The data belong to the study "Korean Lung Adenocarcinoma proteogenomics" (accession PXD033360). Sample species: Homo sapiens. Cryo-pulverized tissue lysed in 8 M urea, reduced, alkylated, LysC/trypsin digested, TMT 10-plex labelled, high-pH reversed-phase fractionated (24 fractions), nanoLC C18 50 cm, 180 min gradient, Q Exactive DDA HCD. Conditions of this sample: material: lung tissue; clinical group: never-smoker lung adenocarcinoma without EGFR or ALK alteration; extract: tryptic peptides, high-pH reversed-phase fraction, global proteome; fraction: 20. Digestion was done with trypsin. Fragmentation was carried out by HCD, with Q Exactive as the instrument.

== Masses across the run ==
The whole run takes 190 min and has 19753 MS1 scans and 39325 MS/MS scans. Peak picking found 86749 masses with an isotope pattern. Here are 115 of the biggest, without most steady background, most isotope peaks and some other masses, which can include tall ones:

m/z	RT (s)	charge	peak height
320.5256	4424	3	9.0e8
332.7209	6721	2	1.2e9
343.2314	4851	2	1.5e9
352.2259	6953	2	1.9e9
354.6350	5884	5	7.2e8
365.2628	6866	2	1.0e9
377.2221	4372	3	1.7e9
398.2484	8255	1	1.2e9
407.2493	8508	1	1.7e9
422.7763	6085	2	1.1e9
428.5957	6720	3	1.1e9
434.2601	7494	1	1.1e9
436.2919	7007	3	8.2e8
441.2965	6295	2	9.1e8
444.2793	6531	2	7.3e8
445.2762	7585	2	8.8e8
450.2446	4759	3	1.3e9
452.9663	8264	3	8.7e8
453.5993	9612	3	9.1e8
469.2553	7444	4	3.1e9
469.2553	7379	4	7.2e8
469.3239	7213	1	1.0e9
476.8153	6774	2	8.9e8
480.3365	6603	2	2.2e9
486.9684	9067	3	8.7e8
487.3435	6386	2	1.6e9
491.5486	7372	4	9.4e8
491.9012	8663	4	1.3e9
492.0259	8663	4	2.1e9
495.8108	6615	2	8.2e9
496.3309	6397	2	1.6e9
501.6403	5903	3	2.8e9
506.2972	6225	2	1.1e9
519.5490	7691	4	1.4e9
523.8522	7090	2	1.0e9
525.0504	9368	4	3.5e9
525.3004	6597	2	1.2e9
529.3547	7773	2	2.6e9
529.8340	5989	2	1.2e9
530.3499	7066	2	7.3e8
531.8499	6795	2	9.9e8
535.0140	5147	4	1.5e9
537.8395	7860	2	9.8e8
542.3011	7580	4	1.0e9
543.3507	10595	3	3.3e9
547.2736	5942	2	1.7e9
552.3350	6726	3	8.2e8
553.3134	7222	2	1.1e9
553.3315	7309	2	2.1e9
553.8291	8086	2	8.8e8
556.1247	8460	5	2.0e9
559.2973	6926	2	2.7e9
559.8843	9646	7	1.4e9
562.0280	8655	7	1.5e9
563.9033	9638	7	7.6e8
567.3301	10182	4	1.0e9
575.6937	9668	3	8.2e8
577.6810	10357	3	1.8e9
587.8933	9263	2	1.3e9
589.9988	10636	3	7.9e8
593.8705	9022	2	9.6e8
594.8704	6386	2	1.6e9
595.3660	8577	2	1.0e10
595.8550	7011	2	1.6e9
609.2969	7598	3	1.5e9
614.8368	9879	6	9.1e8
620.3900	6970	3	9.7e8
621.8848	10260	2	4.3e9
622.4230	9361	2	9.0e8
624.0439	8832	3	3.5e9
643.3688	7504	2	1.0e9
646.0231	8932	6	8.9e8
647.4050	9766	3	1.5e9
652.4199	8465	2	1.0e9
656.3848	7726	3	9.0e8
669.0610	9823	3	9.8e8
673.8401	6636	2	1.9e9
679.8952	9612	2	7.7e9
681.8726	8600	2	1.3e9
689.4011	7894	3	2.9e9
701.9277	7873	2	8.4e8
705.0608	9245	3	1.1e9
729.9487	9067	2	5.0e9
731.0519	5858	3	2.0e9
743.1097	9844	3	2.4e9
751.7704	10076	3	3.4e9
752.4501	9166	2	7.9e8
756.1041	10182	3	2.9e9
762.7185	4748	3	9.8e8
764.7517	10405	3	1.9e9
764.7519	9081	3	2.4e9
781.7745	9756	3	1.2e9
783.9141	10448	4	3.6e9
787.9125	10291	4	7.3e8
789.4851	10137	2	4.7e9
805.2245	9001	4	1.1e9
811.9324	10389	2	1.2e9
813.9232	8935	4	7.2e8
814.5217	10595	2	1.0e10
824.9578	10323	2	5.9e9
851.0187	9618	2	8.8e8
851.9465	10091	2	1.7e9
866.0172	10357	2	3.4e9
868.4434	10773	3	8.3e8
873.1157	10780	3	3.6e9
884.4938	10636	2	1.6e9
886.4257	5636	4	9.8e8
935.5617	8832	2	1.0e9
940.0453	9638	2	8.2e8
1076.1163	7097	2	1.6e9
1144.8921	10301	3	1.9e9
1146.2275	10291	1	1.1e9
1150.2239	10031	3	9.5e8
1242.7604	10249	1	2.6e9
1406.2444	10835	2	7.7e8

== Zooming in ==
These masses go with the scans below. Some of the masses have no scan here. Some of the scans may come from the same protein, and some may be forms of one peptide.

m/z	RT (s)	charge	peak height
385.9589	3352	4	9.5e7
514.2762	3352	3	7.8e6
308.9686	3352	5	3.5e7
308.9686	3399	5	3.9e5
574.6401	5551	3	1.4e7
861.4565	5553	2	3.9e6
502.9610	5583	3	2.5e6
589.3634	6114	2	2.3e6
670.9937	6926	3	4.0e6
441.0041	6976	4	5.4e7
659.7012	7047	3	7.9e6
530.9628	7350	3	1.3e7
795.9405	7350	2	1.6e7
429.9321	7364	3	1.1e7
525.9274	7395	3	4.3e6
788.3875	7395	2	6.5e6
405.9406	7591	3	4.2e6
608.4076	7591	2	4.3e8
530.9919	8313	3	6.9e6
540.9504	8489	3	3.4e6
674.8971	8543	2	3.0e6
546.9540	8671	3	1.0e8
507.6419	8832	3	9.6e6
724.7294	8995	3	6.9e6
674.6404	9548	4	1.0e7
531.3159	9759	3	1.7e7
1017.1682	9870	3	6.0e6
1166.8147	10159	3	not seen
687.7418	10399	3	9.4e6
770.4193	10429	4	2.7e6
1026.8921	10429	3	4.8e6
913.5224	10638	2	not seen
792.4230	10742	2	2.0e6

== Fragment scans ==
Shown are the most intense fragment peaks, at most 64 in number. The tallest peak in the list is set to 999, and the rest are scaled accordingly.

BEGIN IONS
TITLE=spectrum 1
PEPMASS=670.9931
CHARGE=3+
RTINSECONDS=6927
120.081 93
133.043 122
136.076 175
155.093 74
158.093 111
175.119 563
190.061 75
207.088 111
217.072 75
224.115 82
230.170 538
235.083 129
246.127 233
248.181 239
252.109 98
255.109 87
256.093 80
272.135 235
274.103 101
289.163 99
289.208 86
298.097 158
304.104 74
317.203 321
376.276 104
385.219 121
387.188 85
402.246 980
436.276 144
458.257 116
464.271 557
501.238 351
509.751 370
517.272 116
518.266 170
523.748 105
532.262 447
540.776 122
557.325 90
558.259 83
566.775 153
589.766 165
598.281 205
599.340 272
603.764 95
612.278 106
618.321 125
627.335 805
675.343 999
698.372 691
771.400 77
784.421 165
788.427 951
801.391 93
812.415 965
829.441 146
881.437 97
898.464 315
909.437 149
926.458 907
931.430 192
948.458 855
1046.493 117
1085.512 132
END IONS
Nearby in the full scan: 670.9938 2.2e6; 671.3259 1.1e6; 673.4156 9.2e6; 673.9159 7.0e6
Leading candidate: [TMT6plex]-SFYANNHC[Carbamidomethyl]IGTDLNR 0.99
Fragment matches:
ion	m/z
imm(F)	120.081
imm(C(cam))	133.043
imm(Y)	136.076
y1-NH3	158.093
y1	175.119
internal NH-CO	224.115
intact tag	230.170
internal NH	252.109
internal GTD-H2O	256.093
y2-NH3	272.135
internal GTD	274.103
y2	289.163
a1	289.208
internal HC[Carbamidomethyl]	298.097
b1	317.203
y3-NH3	385.219
internal IGTD	387.188
y3	402.246
a2	436.276
b2	464.271
y4	517.272
b7-NH3^2	523.748
b7^2	532.262
a3	599.340
b8-NH3^2	603.764
b8^2	612.278
y5	618.321
b3	627.335
y6	675.343
b4	698.372
y7-NH3	771.400
a5	784.421
y7	788.427
b5	812.415
a6	898.464
b6-NH3	909.437
b6	926.458
y8-NH3	931.430
y8	948.458
b7-NH3	1046.493
y9	1085.512

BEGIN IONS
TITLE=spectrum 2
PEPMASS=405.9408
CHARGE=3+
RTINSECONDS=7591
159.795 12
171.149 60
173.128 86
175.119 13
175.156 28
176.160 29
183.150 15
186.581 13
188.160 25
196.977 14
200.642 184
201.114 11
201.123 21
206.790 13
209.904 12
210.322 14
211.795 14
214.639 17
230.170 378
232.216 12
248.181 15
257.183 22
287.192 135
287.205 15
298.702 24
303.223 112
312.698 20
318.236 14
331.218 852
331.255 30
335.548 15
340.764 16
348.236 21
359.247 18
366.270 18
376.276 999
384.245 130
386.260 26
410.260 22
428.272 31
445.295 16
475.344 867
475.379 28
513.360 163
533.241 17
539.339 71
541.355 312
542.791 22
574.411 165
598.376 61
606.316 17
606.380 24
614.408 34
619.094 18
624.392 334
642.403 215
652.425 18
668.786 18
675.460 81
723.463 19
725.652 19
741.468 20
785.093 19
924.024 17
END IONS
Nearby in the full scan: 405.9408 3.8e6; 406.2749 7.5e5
Leading candidate: [TMT6plex]-TPITVVK[TMT6plex] 0.99
Fragment matches:
ion	m/z
internal TV-CO	173.128
internal TV	201.123
intact tag	230.170
a1	303.223
b1	331.218
y1-NH3	359.247
y1	376.276
y5-NH3^2	386.260
b2-H2O	410.260
b2	428.272
y2	475.344
a3	513.360
b3	541.355
y3	574.411
a4	614.408
b4-H2O	624.392
b4	642.403
y4	675.460
b5-H2O	723.463
b5	741.468

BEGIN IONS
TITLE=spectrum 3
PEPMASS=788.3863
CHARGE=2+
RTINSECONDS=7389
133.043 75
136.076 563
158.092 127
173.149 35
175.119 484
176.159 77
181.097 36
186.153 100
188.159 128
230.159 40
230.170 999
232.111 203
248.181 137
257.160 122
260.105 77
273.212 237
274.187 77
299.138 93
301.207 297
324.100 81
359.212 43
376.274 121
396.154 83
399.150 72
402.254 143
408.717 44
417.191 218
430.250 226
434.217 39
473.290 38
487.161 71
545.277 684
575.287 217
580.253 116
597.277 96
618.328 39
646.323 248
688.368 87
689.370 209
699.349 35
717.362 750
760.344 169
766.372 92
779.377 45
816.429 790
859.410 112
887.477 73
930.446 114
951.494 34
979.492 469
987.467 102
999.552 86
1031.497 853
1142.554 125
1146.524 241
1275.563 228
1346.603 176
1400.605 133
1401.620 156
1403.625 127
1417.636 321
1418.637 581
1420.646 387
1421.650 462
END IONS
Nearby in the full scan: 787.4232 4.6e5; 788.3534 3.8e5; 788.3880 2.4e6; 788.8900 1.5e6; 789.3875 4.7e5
Leading candidate: [TMT6plex]-AEDTAVYYC[Carbamidomethyl]VR 0.99
Fragment matches:
ion	m/z
imm(C(cam))	133.043
imm(Y)	136.076
y1-NH3	158.092
y1	175.119
intact tag	230.170
internal C[Carbamidomethyl]V-CO	232.111
y2-NH3	257.160
internal C[Carbamidomethyl]V	260.105
a1	273.212
y2	274.187
b1	301.207
internal YC[Carbamidomethyl]	324.100
a2	402.254
y3-NH3	417.191
b2	430.250
y3	434.217
internal YYC[Carbamidomethyl]	487.161
b3	545.277
y4-NH3	580.253
y4	597.277
a4	618.328
b4	646.323
a5	689.370
b5-H2O	699.349
b5	717.362
y5	760.344
parent-H2O^2	779.377
b6	816.429
y6	859.410
y7	930.446
a7	951.494
b7	979.492
y8	1031.497
b8	1142.554
y9	1146.524
y10	1275.563

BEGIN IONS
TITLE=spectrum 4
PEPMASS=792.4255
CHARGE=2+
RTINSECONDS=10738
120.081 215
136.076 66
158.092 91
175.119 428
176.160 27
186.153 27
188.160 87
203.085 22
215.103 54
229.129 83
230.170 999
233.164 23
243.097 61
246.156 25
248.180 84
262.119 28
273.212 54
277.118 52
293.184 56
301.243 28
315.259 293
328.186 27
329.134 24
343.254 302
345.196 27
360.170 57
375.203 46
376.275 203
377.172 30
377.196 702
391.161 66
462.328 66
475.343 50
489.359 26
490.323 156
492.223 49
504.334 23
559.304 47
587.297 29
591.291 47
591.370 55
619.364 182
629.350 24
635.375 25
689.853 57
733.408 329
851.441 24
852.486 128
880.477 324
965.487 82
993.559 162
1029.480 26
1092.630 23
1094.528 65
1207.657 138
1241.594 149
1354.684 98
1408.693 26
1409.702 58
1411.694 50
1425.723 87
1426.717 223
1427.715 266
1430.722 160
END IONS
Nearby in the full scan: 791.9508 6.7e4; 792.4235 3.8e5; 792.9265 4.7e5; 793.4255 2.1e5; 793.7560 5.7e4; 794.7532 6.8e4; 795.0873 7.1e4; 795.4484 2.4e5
Leading candidate: [TMT6plex]-LFENFLVDMAR 0.99
Fragment matches:
ion	m/z
imm(F)	120.081
y1-NH3	158.092
y1	175.119
internal MA	203.085
internal VD	215.103
y2-NH3	229.129
intact tag	230.170
y2	246.156
internal NF	262.119
internal FE	277.118
a1	315.259
internal LVD	328.186
b1	343.254
y3-NH3	360.170
internal NFL	375.203
y3	377.196
internal FEN	391.161
a2	462.328
b2	490.323
y4	492.223
y5	591.291
a3	591.370
b3	619.364
b4	733.408
y7	851.441
a5	852.486
b5	880.477
y8	965.487
b6	993.559
b7	1092.630
y9	1094.528
b8	1207.657
y10	1241.594

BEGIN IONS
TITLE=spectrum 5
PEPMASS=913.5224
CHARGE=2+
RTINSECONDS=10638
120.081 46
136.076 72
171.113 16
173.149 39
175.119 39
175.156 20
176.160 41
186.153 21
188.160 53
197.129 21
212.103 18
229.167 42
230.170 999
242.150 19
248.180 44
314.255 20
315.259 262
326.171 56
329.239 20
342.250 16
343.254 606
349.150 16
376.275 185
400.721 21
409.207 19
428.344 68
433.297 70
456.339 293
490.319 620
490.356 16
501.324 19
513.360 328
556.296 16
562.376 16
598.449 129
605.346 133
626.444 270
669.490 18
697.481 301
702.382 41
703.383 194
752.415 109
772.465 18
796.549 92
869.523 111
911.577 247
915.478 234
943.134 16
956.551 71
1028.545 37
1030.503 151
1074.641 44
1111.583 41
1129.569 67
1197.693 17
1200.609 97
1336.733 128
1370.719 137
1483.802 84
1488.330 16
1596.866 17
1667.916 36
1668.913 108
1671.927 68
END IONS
Leading candidate: [TMT6plex]-LIGLAVDYFDGGK[TMT6plex] 0.99
Fragment matches:
ion	m/z
imm(F)	120.081
imm(Y)	136.076
internal IG	171.113
intact tag	230.170
internal GLA	242.150
a1	315.259
b1	343.254
y1	376.275
a2	428.344
y2	433.297
b2	456.339
y3	490.319
b3	513.360
a4	598.449
y4	605.346
b4	626.444
a5	669.490
b5	697.481
y5	752.415
b6	796.549
b7	911.577
y6	915.478
y7	1030.503
b8	1074.641
y8	1129.569
y9	1200.609
b10	1336.733
y11	1370.719
y12	1483.802

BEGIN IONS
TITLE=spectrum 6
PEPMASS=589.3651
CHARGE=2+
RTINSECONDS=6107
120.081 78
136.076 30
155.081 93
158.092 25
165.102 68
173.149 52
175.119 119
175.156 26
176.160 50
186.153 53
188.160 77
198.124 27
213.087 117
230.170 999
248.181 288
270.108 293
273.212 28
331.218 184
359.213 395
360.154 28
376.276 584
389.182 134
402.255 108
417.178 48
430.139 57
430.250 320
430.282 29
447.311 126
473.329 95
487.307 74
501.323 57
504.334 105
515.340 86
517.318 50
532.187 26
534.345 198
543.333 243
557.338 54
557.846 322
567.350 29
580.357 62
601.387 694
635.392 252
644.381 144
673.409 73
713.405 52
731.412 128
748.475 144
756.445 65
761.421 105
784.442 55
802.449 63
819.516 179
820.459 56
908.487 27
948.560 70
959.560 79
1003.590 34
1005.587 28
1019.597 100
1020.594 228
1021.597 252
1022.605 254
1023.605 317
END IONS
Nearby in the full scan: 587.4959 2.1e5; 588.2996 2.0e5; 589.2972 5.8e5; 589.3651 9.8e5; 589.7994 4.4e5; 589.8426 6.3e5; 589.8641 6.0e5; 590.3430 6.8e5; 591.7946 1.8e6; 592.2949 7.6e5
Leading candidate: [TMT6plex]-EALTSAK[TMT6plex] 0.99
Fragment matches:
ion	m/z
intact tag	230.170
a1	331.218
b1	359.213
y1	376.276
a2	402.255
b2	430.250
y2-NH3	430.282
y2	447.311
a3	515.340
y3-NH3	517.318
y3	534.345
b3	543.333
parent-H2O^2	580.357
y4	635.392
b4	644.381
b5-H2O	713.405
b5	731.412
y5	748.475
b6-H2O	784.442
b6	802.449
y6	819.516

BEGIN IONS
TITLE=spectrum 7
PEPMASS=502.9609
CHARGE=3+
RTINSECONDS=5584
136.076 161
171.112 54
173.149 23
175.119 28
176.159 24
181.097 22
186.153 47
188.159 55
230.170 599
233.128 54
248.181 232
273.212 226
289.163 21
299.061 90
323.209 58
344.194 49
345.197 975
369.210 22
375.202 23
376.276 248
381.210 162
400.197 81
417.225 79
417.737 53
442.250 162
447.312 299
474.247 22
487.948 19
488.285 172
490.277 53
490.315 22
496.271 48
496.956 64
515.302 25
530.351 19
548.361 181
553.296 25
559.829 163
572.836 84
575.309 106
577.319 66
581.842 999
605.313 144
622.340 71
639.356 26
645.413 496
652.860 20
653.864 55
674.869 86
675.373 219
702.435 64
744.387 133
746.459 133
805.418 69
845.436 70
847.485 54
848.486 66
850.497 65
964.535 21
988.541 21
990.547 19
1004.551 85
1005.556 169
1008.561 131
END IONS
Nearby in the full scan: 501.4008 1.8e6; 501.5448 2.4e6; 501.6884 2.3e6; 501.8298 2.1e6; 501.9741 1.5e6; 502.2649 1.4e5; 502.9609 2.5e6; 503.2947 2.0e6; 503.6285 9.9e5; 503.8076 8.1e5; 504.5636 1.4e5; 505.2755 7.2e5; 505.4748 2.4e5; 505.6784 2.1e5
Leading candidate: [TMT6plex]-DPYRTPTAK[TMT6plex] 0.99
Fragment matches:
ion	m/z
imm(Y)	136.076
intact tag	230.170
y4^2	323.209
b1	345.197
y1	376.276
b4^2	381.210
internal PYR	417.225
b2	442.250
y2	447.312
parent-H2O^3	496.956
y3-H2O	530.351
y3	548.361
y8-H2O^2	572.836
a3	577.319
y8^2	581.842
b3	605.313
y4	645.413
b4-NH3	744.387
y5	746.459
b5-NH3	845.436

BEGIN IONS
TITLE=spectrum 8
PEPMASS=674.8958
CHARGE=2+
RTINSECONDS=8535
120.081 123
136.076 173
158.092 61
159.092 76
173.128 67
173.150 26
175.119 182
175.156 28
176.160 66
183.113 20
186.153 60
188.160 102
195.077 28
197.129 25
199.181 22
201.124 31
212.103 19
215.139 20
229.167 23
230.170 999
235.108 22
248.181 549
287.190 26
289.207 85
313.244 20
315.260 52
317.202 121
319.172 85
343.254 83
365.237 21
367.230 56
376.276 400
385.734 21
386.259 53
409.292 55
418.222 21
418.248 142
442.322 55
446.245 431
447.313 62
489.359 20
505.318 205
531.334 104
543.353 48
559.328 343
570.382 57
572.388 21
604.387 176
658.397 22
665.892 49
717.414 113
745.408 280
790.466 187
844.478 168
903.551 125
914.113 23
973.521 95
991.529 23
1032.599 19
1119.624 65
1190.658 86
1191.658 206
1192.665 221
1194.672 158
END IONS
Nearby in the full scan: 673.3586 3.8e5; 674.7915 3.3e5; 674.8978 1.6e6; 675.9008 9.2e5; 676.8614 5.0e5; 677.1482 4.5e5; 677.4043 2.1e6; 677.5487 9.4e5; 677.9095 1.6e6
Leading candidate: [TMT6plex]-SELWVEK[TMT6plex] 0.99
Fragment matches:
ion	m/z
imm(W)	159.092
intact tag	230.170
a1	289.207
b1	317.202
y1	376.276
a2	418.248
b2	446.245
y2	505.318
a3	531.334
b3	559.328
y3	604.387
parent-H2O^2	665.892
a4	717.414
b4	745.408
y4	790.466
b5	844.478
y5	903.551
b6	973.521
y6	1032.599

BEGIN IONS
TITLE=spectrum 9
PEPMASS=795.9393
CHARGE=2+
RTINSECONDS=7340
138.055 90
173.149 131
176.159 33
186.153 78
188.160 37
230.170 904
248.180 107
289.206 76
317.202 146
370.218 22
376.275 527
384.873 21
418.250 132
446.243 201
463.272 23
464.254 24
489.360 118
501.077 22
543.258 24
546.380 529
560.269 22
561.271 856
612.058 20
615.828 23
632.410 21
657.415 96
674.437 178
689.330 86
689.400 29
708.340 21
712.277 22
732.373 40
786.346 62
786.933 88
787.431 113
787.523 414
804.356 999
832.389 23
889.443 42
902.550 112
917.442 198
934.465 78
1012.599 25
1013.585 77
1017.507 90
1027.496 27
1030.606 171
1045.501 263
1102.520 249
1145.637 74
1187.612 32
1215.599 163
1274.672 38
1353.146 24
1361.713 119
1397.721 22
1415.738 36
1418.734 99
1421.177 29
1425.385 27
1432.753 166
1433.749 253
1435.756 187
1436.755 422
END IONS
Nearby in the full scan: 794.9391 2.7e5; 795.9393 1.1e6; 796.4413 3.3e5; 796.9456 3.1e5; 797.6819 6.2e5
Leading candidate: [TMT6plex]-SEDQDLQGLK[TMT6plex] 0.99
Fragment matches:
ion	m/z
intact tag	230.170
a1	289.206
b1	317.202
y1	376.275
a2	418.250
b2	446.243
y2	489.360
b3-H2O	543.258
y3	546.380
b3	561.271
y4-NH3	657.415
y4	674.437
b4	689.330
b5-H2O	786.346
parent-H2O^2	786.933
parent-NH3^2	787.431
y5	787.523
b5	804.356
a6	889.443
y6	902.550
b6	917.442
y7-H2O	1012.599
y7-NH3	1013.585
a7	1017.507
b7-H2O	1027.496
y7	1030.606
b7	1045.501
b8	1102.520
y8	1145.637
a9	1187.612
b9	1215.599
y9	1274.672

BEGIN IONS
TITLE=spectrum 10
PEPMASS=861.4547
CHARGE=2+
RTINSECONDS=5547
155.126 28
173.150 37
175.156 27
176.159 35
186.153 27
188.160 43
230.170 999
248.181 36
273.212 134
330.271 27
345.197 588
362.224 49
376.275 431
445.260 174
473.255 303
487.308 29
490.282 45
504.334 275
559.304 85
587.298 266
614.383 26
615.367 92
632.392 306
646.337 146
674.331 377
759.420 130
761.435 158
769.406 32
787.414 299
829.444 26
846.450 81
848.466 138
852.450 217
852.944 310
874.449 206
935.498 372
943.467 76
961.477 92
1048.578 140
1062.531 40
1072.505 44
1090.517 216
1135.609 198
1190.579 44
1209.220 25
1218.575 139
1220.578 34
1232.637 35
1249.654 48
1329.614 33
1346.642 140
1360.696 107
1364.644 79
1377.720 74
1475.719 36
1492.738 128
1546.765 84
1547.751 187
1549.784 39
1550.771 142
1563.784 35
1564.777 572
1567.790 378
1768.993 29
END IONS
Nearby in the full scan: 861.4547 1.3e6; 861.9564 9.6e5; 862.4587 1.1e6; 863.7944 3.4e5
Leading candidate: [TMT6plex]-DQNSLSSEQQK[TMT6plex] 0.99
Fragment matches:
ion	m/z
intact tag	230.170
b1	345.197
y1	376.275
a2	445.260
b2	473.255
y2-NH3	487.308
y2	504.334
a3	559.304
b3	587.298
y3-H2O	614.383
y3-NH3	615.367
y3	632.392
a4	646.337
b4	674.331
a5	759.420
y4	761.435
b5-H2O	769.406
b5	787.414
a6	846.450
y5	848.466
parent-H2O^2	852.450
parent-NH3^2	852.944
b6	874.449
y6	935.498
b7-H2O	943.467
b7	961.477
y7	1048.578
a8	1062.531
b8-H2O	1072.505
b8	1090.517
y8	1135.609
a9	1190.579
b9	1218.575
y9-NH3	1232.637
y9	1249.654
b10-NH3	1329.614
b10	1346.642
y10-NH3	1360.696
y10	1377.720

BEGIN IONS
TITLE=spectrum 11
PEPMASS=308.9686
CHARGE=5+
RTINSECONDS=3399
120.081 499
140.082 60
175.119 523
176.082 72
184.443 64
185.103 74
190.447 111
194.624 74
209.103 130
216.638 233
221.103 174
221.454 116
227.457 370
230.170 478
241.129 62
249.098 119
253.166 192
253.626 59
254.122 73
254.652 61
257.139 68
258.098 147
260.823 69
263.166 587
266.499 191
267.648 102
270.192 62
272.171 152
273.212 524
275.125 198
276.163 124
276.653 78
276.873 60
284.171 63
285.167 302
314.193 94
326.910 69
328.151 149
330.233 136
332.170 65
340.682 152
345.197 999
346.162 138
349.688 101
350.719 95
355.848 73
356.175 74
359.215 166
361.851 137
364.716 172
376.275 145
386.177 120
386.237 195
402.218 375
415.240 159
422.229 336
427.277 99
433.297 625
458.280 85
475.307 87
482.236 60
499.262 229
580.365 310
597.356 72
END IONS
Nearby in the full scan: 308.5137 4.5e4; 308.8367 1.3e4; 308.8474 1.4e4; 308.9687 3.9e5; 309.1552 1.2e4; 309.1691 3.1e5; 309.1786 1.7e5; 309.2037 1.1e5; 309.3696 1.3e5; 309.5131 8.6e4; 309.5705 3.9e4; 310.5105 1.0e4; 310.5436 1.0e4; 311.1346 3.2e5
Leading candidate: [TMT6plex]-DLRNDEHTRR 0.99
Fragment matches:
ion	m/z
y1	175.119
y4^3	190.447
y3^2	216.638
intact tag	230.170
y4-H2O^2	276.163
y4-NH3^2	276.653
y4^2	285.167
y2-NH3	314.193
y5-H2O^2	340.682
b1	345.197
y5^2	349.688
y8^3	361.851
b4^2	364.716
internal RND	386.177
y3-NH3	415.240
b5^2	422.229
b2	458.280
internal LRND	499.262
b3-NH3	597.356

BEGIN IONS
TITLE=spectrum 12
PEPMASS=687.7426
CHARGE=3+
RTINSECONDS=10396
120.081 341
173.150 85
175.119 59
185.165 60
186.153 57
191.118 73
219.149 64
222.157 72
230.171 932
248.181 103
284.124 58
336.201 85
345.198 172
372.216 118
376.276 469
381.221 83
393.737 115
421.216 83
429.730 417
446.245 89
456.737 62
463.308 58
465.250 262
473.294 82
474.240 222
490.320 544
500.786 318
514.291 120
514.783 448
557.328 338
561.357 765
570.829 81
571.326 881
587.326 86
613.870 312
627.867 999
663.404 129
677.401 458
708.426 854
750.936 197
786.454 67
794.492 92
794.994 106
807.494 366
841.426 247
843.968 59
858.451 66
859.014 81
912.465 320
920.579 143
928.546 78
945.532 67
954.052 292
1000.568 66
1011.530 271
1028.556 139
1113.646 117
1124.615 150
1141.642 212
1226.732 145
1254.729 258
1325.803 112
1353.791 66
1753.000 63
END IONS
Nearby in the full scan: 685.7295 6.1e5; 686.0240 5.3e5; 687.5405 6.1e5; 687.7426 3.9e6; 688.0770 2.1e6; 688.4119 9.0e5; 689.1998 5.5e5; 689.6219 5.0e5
Leading candidate: [TMT6plex]-DELRDAVLLVFANK[TMT6plex] 0.99
Fragment matches:
ion	m/z
imm(F)	120.081
intact tag	230.171
b1	345.198
b4^2	372.216
y1	376.276
b5-NH3^2	421.216
b5^2	429.730
a2	446.245
b6-NH3^2	456.737
b6^2	465.250
y2-NH3	473.294
b2	474.240
y2	490.320
b7^2	514.783
y3	561.357
b8^2	571.326
b3	587.326
b9^2	627.867
b10^2	677.401
y4	708.426
b11^2	750.936
b12^2	786.454
y12^2	794.492
y12^2 iso1	794.994
y5	807.494
b5-NH3	841.426
b5	858.451
y13^2	859.014
b6-NH3	912.465
y6	920.579
a7	1000.568
b7-NH3	1011.530
b7	1028.556
a8	1113.646
b8-NH3	1124.615
b8	1141.642
a9	1226.732
b9	1254.729
a10	1325.803
b10	1353.791

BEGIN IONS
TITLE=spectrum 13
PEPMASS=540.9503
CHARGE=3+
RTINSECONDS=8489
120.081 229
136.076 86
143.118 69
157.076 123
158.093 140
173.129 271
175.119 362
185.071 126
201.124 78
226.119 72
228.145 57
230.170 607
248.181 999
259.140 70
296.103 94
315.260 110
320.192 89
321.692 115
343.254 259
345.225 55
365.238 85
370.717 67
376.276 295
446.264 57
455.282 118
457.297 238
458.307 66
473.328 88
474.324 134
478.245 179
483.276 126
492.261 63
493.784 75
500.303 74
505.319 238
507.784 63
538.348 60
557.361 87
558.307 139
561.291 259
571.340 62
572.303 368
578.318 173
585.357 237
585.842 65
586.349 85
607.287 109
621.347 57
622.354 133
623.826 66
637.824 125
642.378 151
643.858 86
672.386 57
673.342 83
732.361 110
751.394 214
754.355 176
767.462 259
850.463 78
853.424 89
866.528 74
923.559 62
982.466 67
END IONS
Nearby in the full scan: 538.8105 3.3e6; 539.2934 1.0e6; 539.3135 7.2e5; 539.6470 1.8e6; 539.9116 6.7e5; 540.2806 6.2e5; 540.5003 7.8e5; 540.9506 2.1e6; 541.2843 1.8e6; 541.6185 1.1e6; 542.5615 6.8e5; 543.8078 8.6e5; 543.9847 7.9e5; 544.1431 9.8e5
Leading candidate: [TMT6plex]-D[Dehydrated]GVREVFEMATR 0.85 or anything else 0.15
Fragment matches:
ion	m/z
imm(F)	120.081
y1-NH3	158.093
y1	175.119
intact tag	230.170
y2-NH3	259.140
b4^2	320.192
a3	455.282
y4	478.245
b3	483.276
b7^2	507.784
b8^2	572.303
y5	607.287
b4-NH3	622.354
b9^2	637.824
b10^2	673.342
b5-NH3	751.394
y6	754.355
b6-NH3	850.463
y7	853.424
y8	982.466

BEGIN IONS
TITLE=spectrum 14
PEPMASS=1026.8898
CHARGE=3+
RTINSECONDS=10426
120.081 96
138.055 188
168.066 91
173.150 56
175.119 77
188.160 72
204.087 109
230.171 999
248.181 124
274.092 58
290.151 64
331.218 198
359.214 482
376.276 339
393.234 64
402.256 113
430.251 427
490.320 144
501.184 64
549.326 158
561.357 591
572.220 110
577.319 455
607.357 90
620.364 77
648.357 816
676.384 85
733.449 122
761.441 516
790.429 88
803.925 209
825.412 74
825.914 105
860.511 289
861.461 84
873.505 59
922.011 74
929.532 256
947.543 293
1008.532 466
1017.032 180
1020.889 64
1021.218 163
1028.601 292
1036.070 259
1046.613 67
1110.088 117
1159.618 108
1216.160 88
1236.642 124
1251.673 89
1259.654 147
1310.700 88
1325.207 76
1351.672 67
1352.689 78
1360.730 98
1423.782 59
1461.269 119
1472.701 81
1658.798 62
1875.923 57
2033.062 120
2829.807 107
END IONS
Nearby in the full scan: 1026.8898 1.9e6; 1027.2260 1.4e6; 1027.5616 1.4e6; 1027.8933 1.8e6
Leading candidate: [TMT6plex]-EAFAIVSVPLSEVRDLDFANDANK[TMT6plex] 0.99
Fragment matches:
ion	m/z
imm(F)	120.081
intact tag	230.171
internal AFA	290.151
a1	331.218
b1	359.214
y1	376.276
a2	402.256
b2	430.251
y2	490.320
a3	549.326
y3	561.357
b3	577.319
a4	620.364
b4	648.357
y4	676.384
a5	733.449
b5	761.441
y5	790.429
y12^2	803.925
b6	860.511
y6	861.461
b15^2	922.011
b7-H2O	929.532
b7	947.543
y7	1008.532
y16^2	1017.032
parent-H2O^3	1020.889
parent-NH3^3	1021.218
b8-H2O	1028.601
b17^2	1036.070
b8	1046.613
y18^2	1110.088
y19^2	1159.618
y20^2	1216.160
y9	1236.642
y21^2	1251.673
b21^2	1259.654
y22^2	1325.207
y10	1351.672
y23^2	1360.730
y16	2033.062

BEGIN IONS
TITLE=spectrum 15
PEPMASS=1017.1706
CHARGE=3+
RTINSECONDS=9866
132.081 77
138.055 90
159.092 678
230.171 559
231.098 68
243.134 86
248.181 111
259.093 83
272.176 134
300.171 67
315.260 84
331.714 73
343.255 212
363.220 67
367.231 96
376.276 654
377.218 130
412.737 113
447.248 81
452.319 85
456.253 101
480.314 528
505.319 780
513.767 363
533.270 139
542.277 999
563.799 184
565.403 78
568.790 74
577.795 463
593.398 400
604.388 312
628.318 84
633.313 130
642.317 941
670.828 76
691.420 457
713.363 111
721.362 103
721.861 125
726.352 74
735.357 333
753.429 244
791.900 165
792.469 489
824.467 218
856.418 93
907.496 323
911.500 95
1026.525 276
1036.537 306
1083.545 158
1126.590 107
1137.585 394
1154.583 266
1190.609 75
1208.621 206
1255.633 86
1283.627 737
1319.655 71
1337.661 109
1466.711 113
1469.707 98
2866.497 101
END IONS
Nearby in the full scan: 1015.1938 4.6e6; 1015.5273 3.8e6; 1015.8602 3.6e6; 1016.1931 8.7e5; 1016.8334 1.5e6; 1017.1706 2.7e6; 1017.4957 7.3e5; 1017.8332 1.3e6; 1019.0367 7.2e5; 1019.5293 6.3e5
Leading candidate: [TMT6plex]-LHIC[Carbamidomethyl]ASDGAEWLEEATEDTSVEK[TMT6plex] via the M+1 peak 0.99
Fragment matches:
ion	m/z
imm(W)	159.092
intact tag	230.171
internal TE	231.098
internal LE	243.134
internal EE	259.093
internal WL-CO	272.176
internal WL	300.171
a1	315.260
b1	343.255
y1	376.276
b4^2	377.218
b5^2	412.737
b6-H2O^2	447.248
a2	452.319
b6^2	456.253
b2	480.314
y2	505.319
b7^2	513.767
b8-H2O^2	533.270
b8^2	542.277
a3	565.403
b9-H2O^2	568.790
b9^2	577.795
b3	593.398
y3	604.388
b10-H2O^2	633.313
b10^2	642.317
y4	691.420
b11-H2O^2	726.352
b11^2	735.357
b4	753.429
b12^2	791.900
y5	792.469
b5	824.467
b13^2	856.418
y6	907.496
b6	911.500
b7	1026.525
y7	1036.537
b8	1083.545
a9	1126.590
y8	1137.585
b9	1154.583
y9-H2O	1190.609
y9	1208.621
a10	1255.633
b10	1283.627
y10-H2O	1319.655
y10	1337.661
y11	1466.711
b11	1469.707

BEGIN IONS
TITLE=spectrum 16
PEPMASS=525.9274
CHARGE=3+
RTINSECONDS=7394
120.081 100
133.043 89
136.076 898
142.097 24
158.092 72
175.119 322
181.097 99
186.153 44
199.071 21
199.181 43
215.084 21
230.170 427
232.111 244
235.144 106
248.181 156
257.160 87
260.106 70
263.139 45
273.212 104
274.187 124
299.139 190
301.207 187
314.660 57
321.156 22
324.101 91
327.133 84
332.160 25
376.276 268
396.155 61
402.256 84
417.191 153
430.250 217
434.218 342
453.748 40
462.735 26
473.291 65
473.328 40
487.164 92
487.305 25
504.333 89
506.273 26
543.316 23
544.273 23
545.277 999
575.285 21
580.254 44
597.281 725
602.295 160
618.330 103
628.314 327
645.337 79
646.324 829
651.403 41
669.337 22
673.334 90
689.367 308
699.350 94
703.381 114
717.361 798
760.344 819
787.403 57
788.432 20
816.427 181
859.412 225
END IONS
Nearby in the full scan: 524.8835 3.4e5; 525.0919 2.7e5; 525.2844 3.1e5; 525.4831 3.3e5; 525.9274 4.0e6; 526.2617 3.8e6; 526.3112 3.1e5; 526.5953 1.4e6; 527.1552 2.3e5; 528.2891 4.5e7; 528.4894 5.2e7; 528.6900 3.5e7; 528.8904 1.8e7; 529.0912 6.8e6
Same neutral mass as scan 3, at another charge and at about the same time. The peaks in common include that scan's b5, b6, y1, y2, y3, y4, y5 and y6.
Leading candidate: [TMT6plex]-AEDTAVYYC[Carbamidomethyl]VR 0.99
Fragment matches:
ion	m/z
imm(C(cam))	133.043
imm(Y)	136.076
y1-NH3	158.092
y1	175.119
intact tag	230.170
internal C[Carbamidomethyl]V-CO	232.111
internal VY-CO	235.144
y2-NH3	257.160
internal C[Carbamidomethyl]V	260.106
internal VY	263.139
a1	273.212
y2	274.187
internal YY-CO	299.139
b1	301.207
internal YC[Carbamidomethyl]	324.101
internal YY	327.133
a2	402.256
y3-NH3	417.191
b2	430.250
y3	434.218
internal YYC[Carbamidomethyl]	487.164
b3	545.277
y4-NH3	580.254
y4	597.281
a4	618.330
b4-H2O	628.314
b4	646.324
a5	689.367
b5-H2O	699.350
b5	717.361
y5	760.344
a6	788.432
b6	816.427
y6	859.412

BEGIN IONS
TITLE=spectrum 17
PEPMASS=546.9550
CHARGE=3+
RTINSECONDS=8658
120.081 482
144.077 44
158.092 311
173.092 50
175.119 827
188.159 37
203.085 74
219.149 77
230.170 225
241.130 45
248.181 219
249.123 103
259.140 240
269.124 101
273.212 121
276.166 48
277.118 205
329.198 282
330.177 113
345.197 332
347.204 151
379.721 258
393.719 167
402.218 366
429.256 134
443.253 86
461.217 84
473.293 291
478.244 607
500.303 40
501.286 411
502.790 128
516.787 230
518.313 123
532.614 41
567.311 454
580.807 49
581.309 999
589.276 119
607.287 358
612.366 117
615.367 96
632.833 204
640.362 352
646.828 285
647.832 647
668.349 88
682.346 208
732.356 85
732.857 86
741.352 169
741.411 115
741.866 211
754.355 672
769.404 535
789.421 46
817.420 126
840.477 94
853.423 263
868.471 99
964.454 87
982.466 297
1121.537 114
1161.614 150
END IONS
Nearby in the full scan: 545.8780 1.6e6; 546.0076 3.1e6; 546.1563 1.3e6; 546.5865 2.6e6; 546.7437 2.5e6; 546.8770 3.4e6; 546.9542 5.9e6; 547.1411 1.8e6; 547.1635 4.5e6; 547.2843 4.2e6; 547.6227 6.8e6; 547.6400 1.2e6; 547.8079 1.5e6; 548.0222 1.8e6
Compared with scan 13, this peptide measures about 18.01 Da heavier. Shared peaks include that scan's y1, y4, y5, y6, y7 and y8. Shifted by that mass, divided by the ion's charge: that scan's b3 to 501.286, b4^2 to 329.198, b7^2 to 516.787, b8^2 to 581.309, b9^2 to 646.828.
Leading candidate: [TMT6plex]-DGVREVFEMATR 0.99
Fragment matches:
ion	m/z
imm(F)	120.081
y1-NH3	158.092
internal AT	173.092
y1	175.119
internal MA	203.085
intact tag	230.170
internal FE-CO	249.123
y2-NH3	259.140
y2	276.166
internal FE	277.118
b4^2	329.198
y3-NH3	330.177
b1	345.197
y3	347.204
b5^2	393.719
b2	402.218
b6^2	443.253
y4-NH3	461.217
a3	473.293
y4	478.244
b3	501.286
b7^2	516.787
b8^2	581.309
y5-H2O	589.276
y5	607.287
b4-NH3	640.362
b9^2	646.828
y11^2	647.832
b10^2	682.346
y6	754.355
b5-NH3	769.404
y7	853.423
b6-NH3	868.471
y8-H2O	964.454
y8	982.466
y9-NH3	1121.537
b8	1161.614

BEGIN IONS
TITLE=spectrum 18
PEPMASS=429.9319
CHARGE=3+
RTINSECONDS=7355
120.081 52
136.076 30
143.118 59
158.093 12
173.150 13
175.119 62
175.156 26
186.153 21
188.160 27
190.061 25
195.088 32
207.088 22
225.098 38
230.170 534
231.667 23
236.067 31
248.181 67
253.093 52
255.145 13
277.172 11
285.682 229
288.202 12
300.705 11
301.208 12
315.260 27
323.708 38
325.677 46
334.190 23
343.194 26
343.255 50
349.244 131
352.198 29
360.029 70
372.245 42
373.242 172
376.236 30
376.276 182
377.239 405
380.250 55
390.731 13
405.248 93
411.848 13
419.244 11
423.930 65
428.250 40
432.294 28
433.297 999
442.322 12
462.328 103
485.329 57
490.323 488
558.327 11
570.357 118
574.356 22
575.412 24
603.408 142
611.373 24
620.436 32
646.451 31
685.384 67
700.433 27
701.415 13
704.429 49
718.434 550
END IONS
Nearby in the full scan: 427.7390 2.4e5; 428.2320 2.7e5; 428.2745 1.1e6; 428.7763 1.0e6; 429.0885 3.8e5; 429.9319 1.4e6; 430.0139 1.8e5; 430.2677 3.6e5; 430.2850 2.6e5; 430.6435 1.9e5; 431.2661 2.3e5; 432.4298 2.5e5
Leading candidate: [TMT6plex]-FILDHGK[TMT6plex] 0.99
Fragment matches:
ion	m/z
imm(F)	120.081
internal HG	195.088
internal DH-CO	225.098
intact tag	230.170
internal DH	253.093
y3-NH3^2	277.172
y3^2	285.682
y4-H2O^2	334.190
y4^2	343.194
a1	349.244
y1	376.276
b1	377.239
y5-H2O^2	390.731
b5-H2O^2	419.244
parent-H2O^3	423.930
b5^2	428.250
y2	433.297
a2	462.328
b2	490.323
y3	570.357
a3	575.412
b3	603.408
y4	685.384
b4	718.434

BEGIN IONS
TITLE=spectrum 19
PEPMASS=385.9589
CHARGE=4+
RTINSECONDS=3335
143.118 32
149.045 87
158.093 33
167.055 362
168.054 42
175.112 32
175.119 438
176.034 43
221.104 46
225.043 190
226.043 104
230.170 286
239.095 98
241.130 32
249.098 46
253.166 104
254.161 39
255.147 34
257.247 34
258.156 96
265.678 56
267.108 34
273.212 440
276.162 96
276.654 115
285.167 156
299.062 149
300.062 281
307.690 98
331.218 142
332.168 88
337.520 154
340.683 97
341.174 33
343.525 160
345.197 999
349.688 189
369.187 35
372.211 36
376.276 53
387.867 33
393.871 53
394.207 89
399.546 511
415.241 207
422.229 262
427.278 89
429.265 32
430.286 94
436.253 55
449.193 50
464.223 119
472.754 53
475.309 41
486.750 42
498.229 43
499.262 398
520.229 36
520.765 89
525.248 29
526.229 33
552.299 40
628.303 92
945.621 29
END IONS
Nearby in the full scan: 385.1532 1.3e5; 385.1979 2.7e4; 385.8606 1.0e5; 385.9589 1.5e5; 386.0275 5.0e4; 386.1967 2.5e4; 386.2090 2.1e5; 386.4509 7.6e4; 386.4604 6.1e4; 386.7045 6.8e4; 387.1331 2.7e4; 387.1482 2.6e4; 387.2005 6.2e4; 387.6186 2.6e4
The same neutral mass as scan 11, at another charge. The peaks in common include that scan's b1, b5^2, y1, y4^2 and y5^2.
Leading candidate: [TMT6plex]-DLRNDEHTRR 0.99
Fragment matches:
ion	m/z
y1-NH3	158.093
y1	175.119
intact tag	230.170
internal EH-H2O	249.098
internal TR	258.156
internal EH	267.108
y4-H2O^2	276.162
y4-NH3^2	276.654
y4^2	285.167
y2	331.218
y5-H2O^2	340.683
y5-NH3^2	341.174
b1	345.197
y5^2	349.688
y9^3	399.546
y3-NH3	415.241
b5^2	422.229
a2	430.286
y7^2	464.223
b6^2	486.750
internal LRND	499.262
y4-NH3	552.299

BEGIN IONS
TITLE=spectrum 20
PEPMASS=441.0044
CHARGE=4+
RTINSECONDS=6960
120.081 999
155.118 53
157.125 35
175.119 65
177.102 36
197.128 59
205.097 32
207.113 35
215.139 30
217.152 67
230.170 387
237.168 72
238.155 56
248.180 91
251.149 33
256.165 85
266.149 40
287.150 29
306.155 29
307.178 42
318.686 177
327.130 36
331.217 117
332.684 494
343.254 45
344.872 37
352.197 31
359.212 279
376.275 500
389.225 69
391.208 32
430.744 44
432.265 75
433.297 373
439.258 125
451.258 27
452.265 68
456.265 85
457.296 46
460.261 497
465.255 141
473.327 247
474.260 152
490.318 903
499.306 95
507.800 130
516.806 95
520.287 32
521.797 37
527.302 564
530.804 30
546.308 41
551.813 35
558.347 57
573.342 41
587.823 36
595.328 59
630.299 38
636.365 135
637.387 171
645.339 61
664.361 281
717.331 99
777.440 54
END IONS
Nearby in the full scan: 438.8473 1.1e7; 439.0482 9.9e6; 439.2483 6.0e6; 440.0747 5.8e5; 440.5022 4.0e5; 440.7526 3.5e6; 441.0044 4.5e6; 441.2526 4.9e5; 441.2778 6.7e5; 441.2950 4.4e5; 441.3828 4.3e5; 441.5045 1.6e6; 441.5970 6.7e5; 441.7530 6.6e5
Leading candidate: [TMT6plex]-EPAHLM[Oxidation]SLFGGK[TMT6plex] 0.90
Fragment matches:
ion	m/z
imm(F)	120.081
internal FG-CO	177.102
internal FG	205.097
y2^2	217.152
intact tag	230.170
internal HL	251.149
internal PAH	306.155
a1	331.217
b4^2	332.684
b1	359.212
y1	376.275
b5^2	389.225
y2	433.297
b2	456.265
y3	490.318
a3	499.306
b3	527.302
a4	636.365
y4	637.387
b4	664.361
b5	777.440

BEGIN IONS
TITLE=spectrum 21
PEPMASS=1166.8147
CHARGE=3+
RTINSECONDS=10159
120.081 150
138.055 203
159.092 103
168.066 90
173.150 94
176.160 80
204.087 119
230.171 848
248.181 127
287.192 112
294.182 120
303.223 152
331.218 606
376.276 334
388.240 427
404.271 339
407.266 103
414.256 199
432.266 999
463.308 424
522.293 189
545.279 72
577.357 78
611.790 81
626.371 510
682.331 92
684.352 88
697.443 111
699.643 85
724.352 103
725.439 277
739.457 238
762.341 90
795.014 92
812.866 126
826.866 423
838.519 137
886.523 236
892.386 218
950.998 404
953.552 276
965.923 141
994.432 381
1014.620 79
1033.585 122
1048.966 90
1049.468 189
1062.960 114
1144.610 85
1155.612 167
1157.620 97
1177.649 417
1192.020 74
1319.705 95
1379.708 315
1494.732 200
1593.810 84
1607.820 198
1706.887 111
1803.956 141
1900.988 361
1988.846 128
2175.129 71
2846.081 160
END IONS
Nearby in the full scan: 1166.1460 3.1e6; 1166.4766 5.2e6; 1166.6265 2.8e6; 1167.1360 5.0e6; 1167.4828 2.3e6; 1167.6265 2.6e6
Leading candidate: [TMT6plex]-GEERPYC[Carbamidomethyl]EIC[Carbamidomethyl]EMFGHWATNC[Carbamidomethyl]NDDETF via the M+2 peak 0.85 or anything else 0.15
Fragment matches:
ion	m/z
imm(F)	120.081
imm(W)	159.092
intact tag	230.171
b1	287.192
a2	388.240
b3	545.279
b9^2	682.331
b4-NH3	684.352
b10^2	762.341
b11^2	826.866
b12^2	892.386
b13^2	965.923
b14^2	994.432
b15^2	1062.960

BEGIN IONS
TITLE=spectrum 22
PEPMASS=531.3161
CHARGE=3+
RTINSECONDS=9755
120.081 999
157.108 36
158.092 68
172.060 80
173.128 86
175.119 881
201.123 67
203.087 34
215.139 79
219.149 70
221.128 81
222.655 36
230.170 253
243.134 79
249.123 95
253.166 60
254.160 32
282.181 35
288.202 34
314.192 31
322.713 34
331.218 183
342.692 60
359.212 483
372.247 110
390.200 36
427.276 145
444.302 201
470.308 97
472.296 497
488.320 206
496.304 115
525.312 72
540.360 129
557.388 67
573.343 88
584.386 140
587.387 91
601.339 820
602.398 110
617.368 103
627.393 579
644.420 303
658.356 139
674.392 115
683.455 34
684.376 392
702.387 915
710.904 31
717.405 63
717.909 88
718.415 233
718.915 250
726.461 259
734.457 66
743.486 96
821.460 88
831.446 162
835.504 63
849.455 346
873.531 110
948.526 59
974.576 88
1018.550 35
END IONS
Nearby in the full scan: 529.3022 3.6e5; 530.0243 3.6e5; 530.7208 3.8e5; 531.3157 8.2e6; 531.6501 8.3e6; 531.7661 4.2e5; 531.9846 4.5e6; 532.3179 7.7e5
Leading candidate: [TMT6plex]-EIETFVSLLRR 0.99
Fragment matches:
ion	m/z
imm(F)	120.081
y1-H2O	157.108
y1-NH3	158.092
internal SL-CO	173.128
y1	175.119
internal SL	201.123
internal IE-CO	215.139
internal TF-CO	221.128
y3^2	222.655
intact tag	230.170
internal IE	243.134
internal TF	249.123
y2-NH3	314.192
y5^2	322.713
y2	331.218
b1	359.212
y6^2	372.247
y3-NH3	427.276
y3	444.302
internal SLLR	470.308
b2	472.296
y8^2	496.304
parent-H2O^3	525.312
y4-NH3	540.360
y4	557.388
a3	573.343
b3	601.339
y10^2	617.368
y5-NH3	627.393
y5	644.420
a4	674.392
b4-H2O	684.376
b4	702.387
y6-NH3	726.461
y6	743.486
a5	821.460
b5-H2O	831.446
b5	849.455
y7-NH3	873.531
b6	948.526
y8-NH3	974.576

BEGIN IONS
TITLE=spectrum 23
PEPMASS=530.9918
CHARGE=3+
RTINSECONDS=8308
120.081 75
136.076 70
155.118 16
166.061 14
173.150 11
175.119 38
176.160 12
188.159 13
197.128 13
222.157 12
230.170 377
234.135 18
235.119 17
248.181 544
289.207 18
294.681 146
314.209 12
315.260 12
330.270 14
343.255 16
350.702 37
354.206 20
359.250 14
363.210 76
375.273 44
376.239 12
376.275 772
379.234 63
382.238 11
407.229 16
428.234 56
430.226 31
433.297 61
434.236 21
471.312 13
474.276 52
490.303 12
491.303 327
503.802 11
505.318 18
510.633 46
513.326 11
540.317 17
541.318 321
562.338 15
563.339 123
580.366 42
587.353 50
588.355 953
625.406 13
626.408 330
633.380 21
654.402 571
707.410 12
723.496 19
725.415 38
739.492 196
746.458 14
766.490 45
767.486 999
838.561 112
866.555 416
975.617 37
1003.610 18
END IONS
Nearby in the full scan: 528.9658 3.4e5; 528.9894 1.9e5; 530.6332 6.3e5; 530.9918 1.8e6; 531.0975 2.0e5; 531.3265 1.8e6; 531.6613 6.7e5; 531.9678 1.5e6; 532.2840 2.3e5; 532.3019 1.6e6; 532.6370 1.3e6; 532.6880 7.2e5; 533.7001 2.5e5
Leading candidate: no reliable match

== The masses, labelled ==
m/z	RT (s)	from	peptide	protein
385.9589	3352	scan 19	[TMT6plex]-DLRNDEHTRR	RHOA
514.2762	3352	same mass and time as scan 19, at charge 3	[TMT6plex]-DLRNDEHTRR	RHOA
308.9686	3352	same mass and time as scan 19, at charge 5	[TMT6plex]-DLRNDEHTRR	RHOA
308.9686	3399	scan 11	[TMT6plex]-DLRNDEHTRR	RHOA
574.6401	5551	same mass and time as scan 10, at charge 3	[TMT6plex]-DQNSLSSEQQK[TMT6plex]	LPCAT3
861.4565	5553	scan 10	[TMT6plex]-DQNSLSSEQQK[TMT6plex]	LPCAT3
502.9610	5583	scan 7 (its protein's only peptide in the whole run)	[TMT6plex]-DPYRTPTAK[TMT6plex]	TIMM22 (rests on one peptide)
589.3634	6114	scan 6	[TMT6plex]-EALTSAK[TMT6plex]	GSN
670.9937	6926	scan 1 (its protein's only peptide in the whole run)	[TMT6plex]-SFYANNHC[Carbamidomethyl]IGTDLNR	CPB2 (rests on one peptide)
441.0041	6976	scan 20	[TMT6plex]-EPAHLM[Oxidation]SLFGGK[TMT6plex]	GSN
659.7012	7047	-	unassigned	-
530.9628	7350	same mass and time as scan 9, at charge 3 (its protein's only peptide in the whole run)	[TMT6plex]-SEDQDLQGLK[TMT6plex]	MECP2 (rests on one peptide)
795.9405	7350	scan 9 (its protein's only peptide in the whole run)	[TMT6plex]-SEDQDLQGLK[TMT6plex]	MECP2 (rests on one peptide)
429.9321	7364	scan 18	[TMT6plex]-FILDHGK[TMT6plex]	GSN
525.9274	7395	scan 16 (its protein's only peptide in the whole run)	[TMT6plex]-AEDTAVYYC[Carbamidomethyl]VR	IGHV3-35 (rests on one peptide)
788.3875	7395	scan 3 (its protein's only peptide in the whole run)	[TMT6plex]-AEDTAVYYC[Carbamidomethyl]VR	IGHV3-35 (rests on one peptide)
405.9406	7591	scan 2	[TMT6plex]-TPITVVK[TMT6plex]	GSN
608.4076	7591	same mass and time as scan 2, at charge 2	[TMT6plex]-TPITVVK[TMT6plex]	GSN
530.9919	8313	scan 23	unassigned	-
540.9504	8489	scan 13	[TMT6plex]-D[Dehydrated]GVREVFEMATR	RHOA
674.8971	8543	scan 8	[TMT6plex]-SELWVEK[TMT6plex]	ITPR2
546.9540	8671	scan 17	[TMT6plex]-DGVREVFEMATR	RHOA
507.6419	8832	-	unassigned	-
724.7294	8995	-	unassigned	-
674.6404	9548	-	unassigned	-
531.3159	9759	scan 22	[TMT6plex]-EIETFVSLLRR	ITPR2
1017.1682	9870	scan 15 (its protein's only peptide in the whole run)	[TMT6plex]-LHIC[Carbamidomethyl]ASDGAEWLEEATEDTSVEK[TMT6plex] via the M+1 peak	UBAC1 (rests on one peptide)
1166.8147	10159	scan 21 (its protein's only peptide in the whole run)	[TMT6plex]-GEERPYC[Carbamidomethyl]EIC[Carbamidomethyl]EMFGHWATNC[Carbamidomethyl]NDDETF via the M+2 peak	CLIP1 (rests on one peptide)
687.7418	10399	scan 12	[TMT6plex]-DELRDAVLLVFANK[TMT6plex]	ARF1 (or a close relative)
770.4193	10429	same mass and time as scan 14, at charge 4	[TMT6plex]-EAFAIVSVPLSEVRDLDFANDANK[TMT6plex]	ITPR2
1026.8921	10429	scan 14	[TMT6plex]-EAFAIVSVPLSEVRDLDFANDANK[TMT6plex]	ITPR2
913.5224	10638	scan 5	[TMT6plex]-LIGLAVDYFDGGK[TMT6plex]	LPCAT3
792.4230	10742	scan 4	[TMT6plex]-LFENFLVDMAR	ITPR2

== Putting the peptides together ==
- Scans 2, 6, 18 and 20: 4 peptides of Gelsolin (GSN, P06396). These scans cover residues 332-338, 531-542, 722-728 and 742-748 of its 782 residues.
- Scans 4, 8, 14 and 22: 4 peptides of Inositol 1,4,5-trisphosphate-gated calcium channel ITPR2 (ITPR2, Q14571). These scans cover residues 427-450, 614-624, 1126-1132 and 1450-1460 of its 2701 residues.
- Scans 5 and 10: 2 peptides of Lysophospholipid acyltransferase 5 (LPCAT3, Q6P1A2). These scans cover residues 152-175 of its 487 residues.
- Scans 11, 13, 17 and 19: 2 peptides of Transforming protein RhoA (RHOA, P61586). These scans cover residues 120-129 and 165-176 of its 193 residues.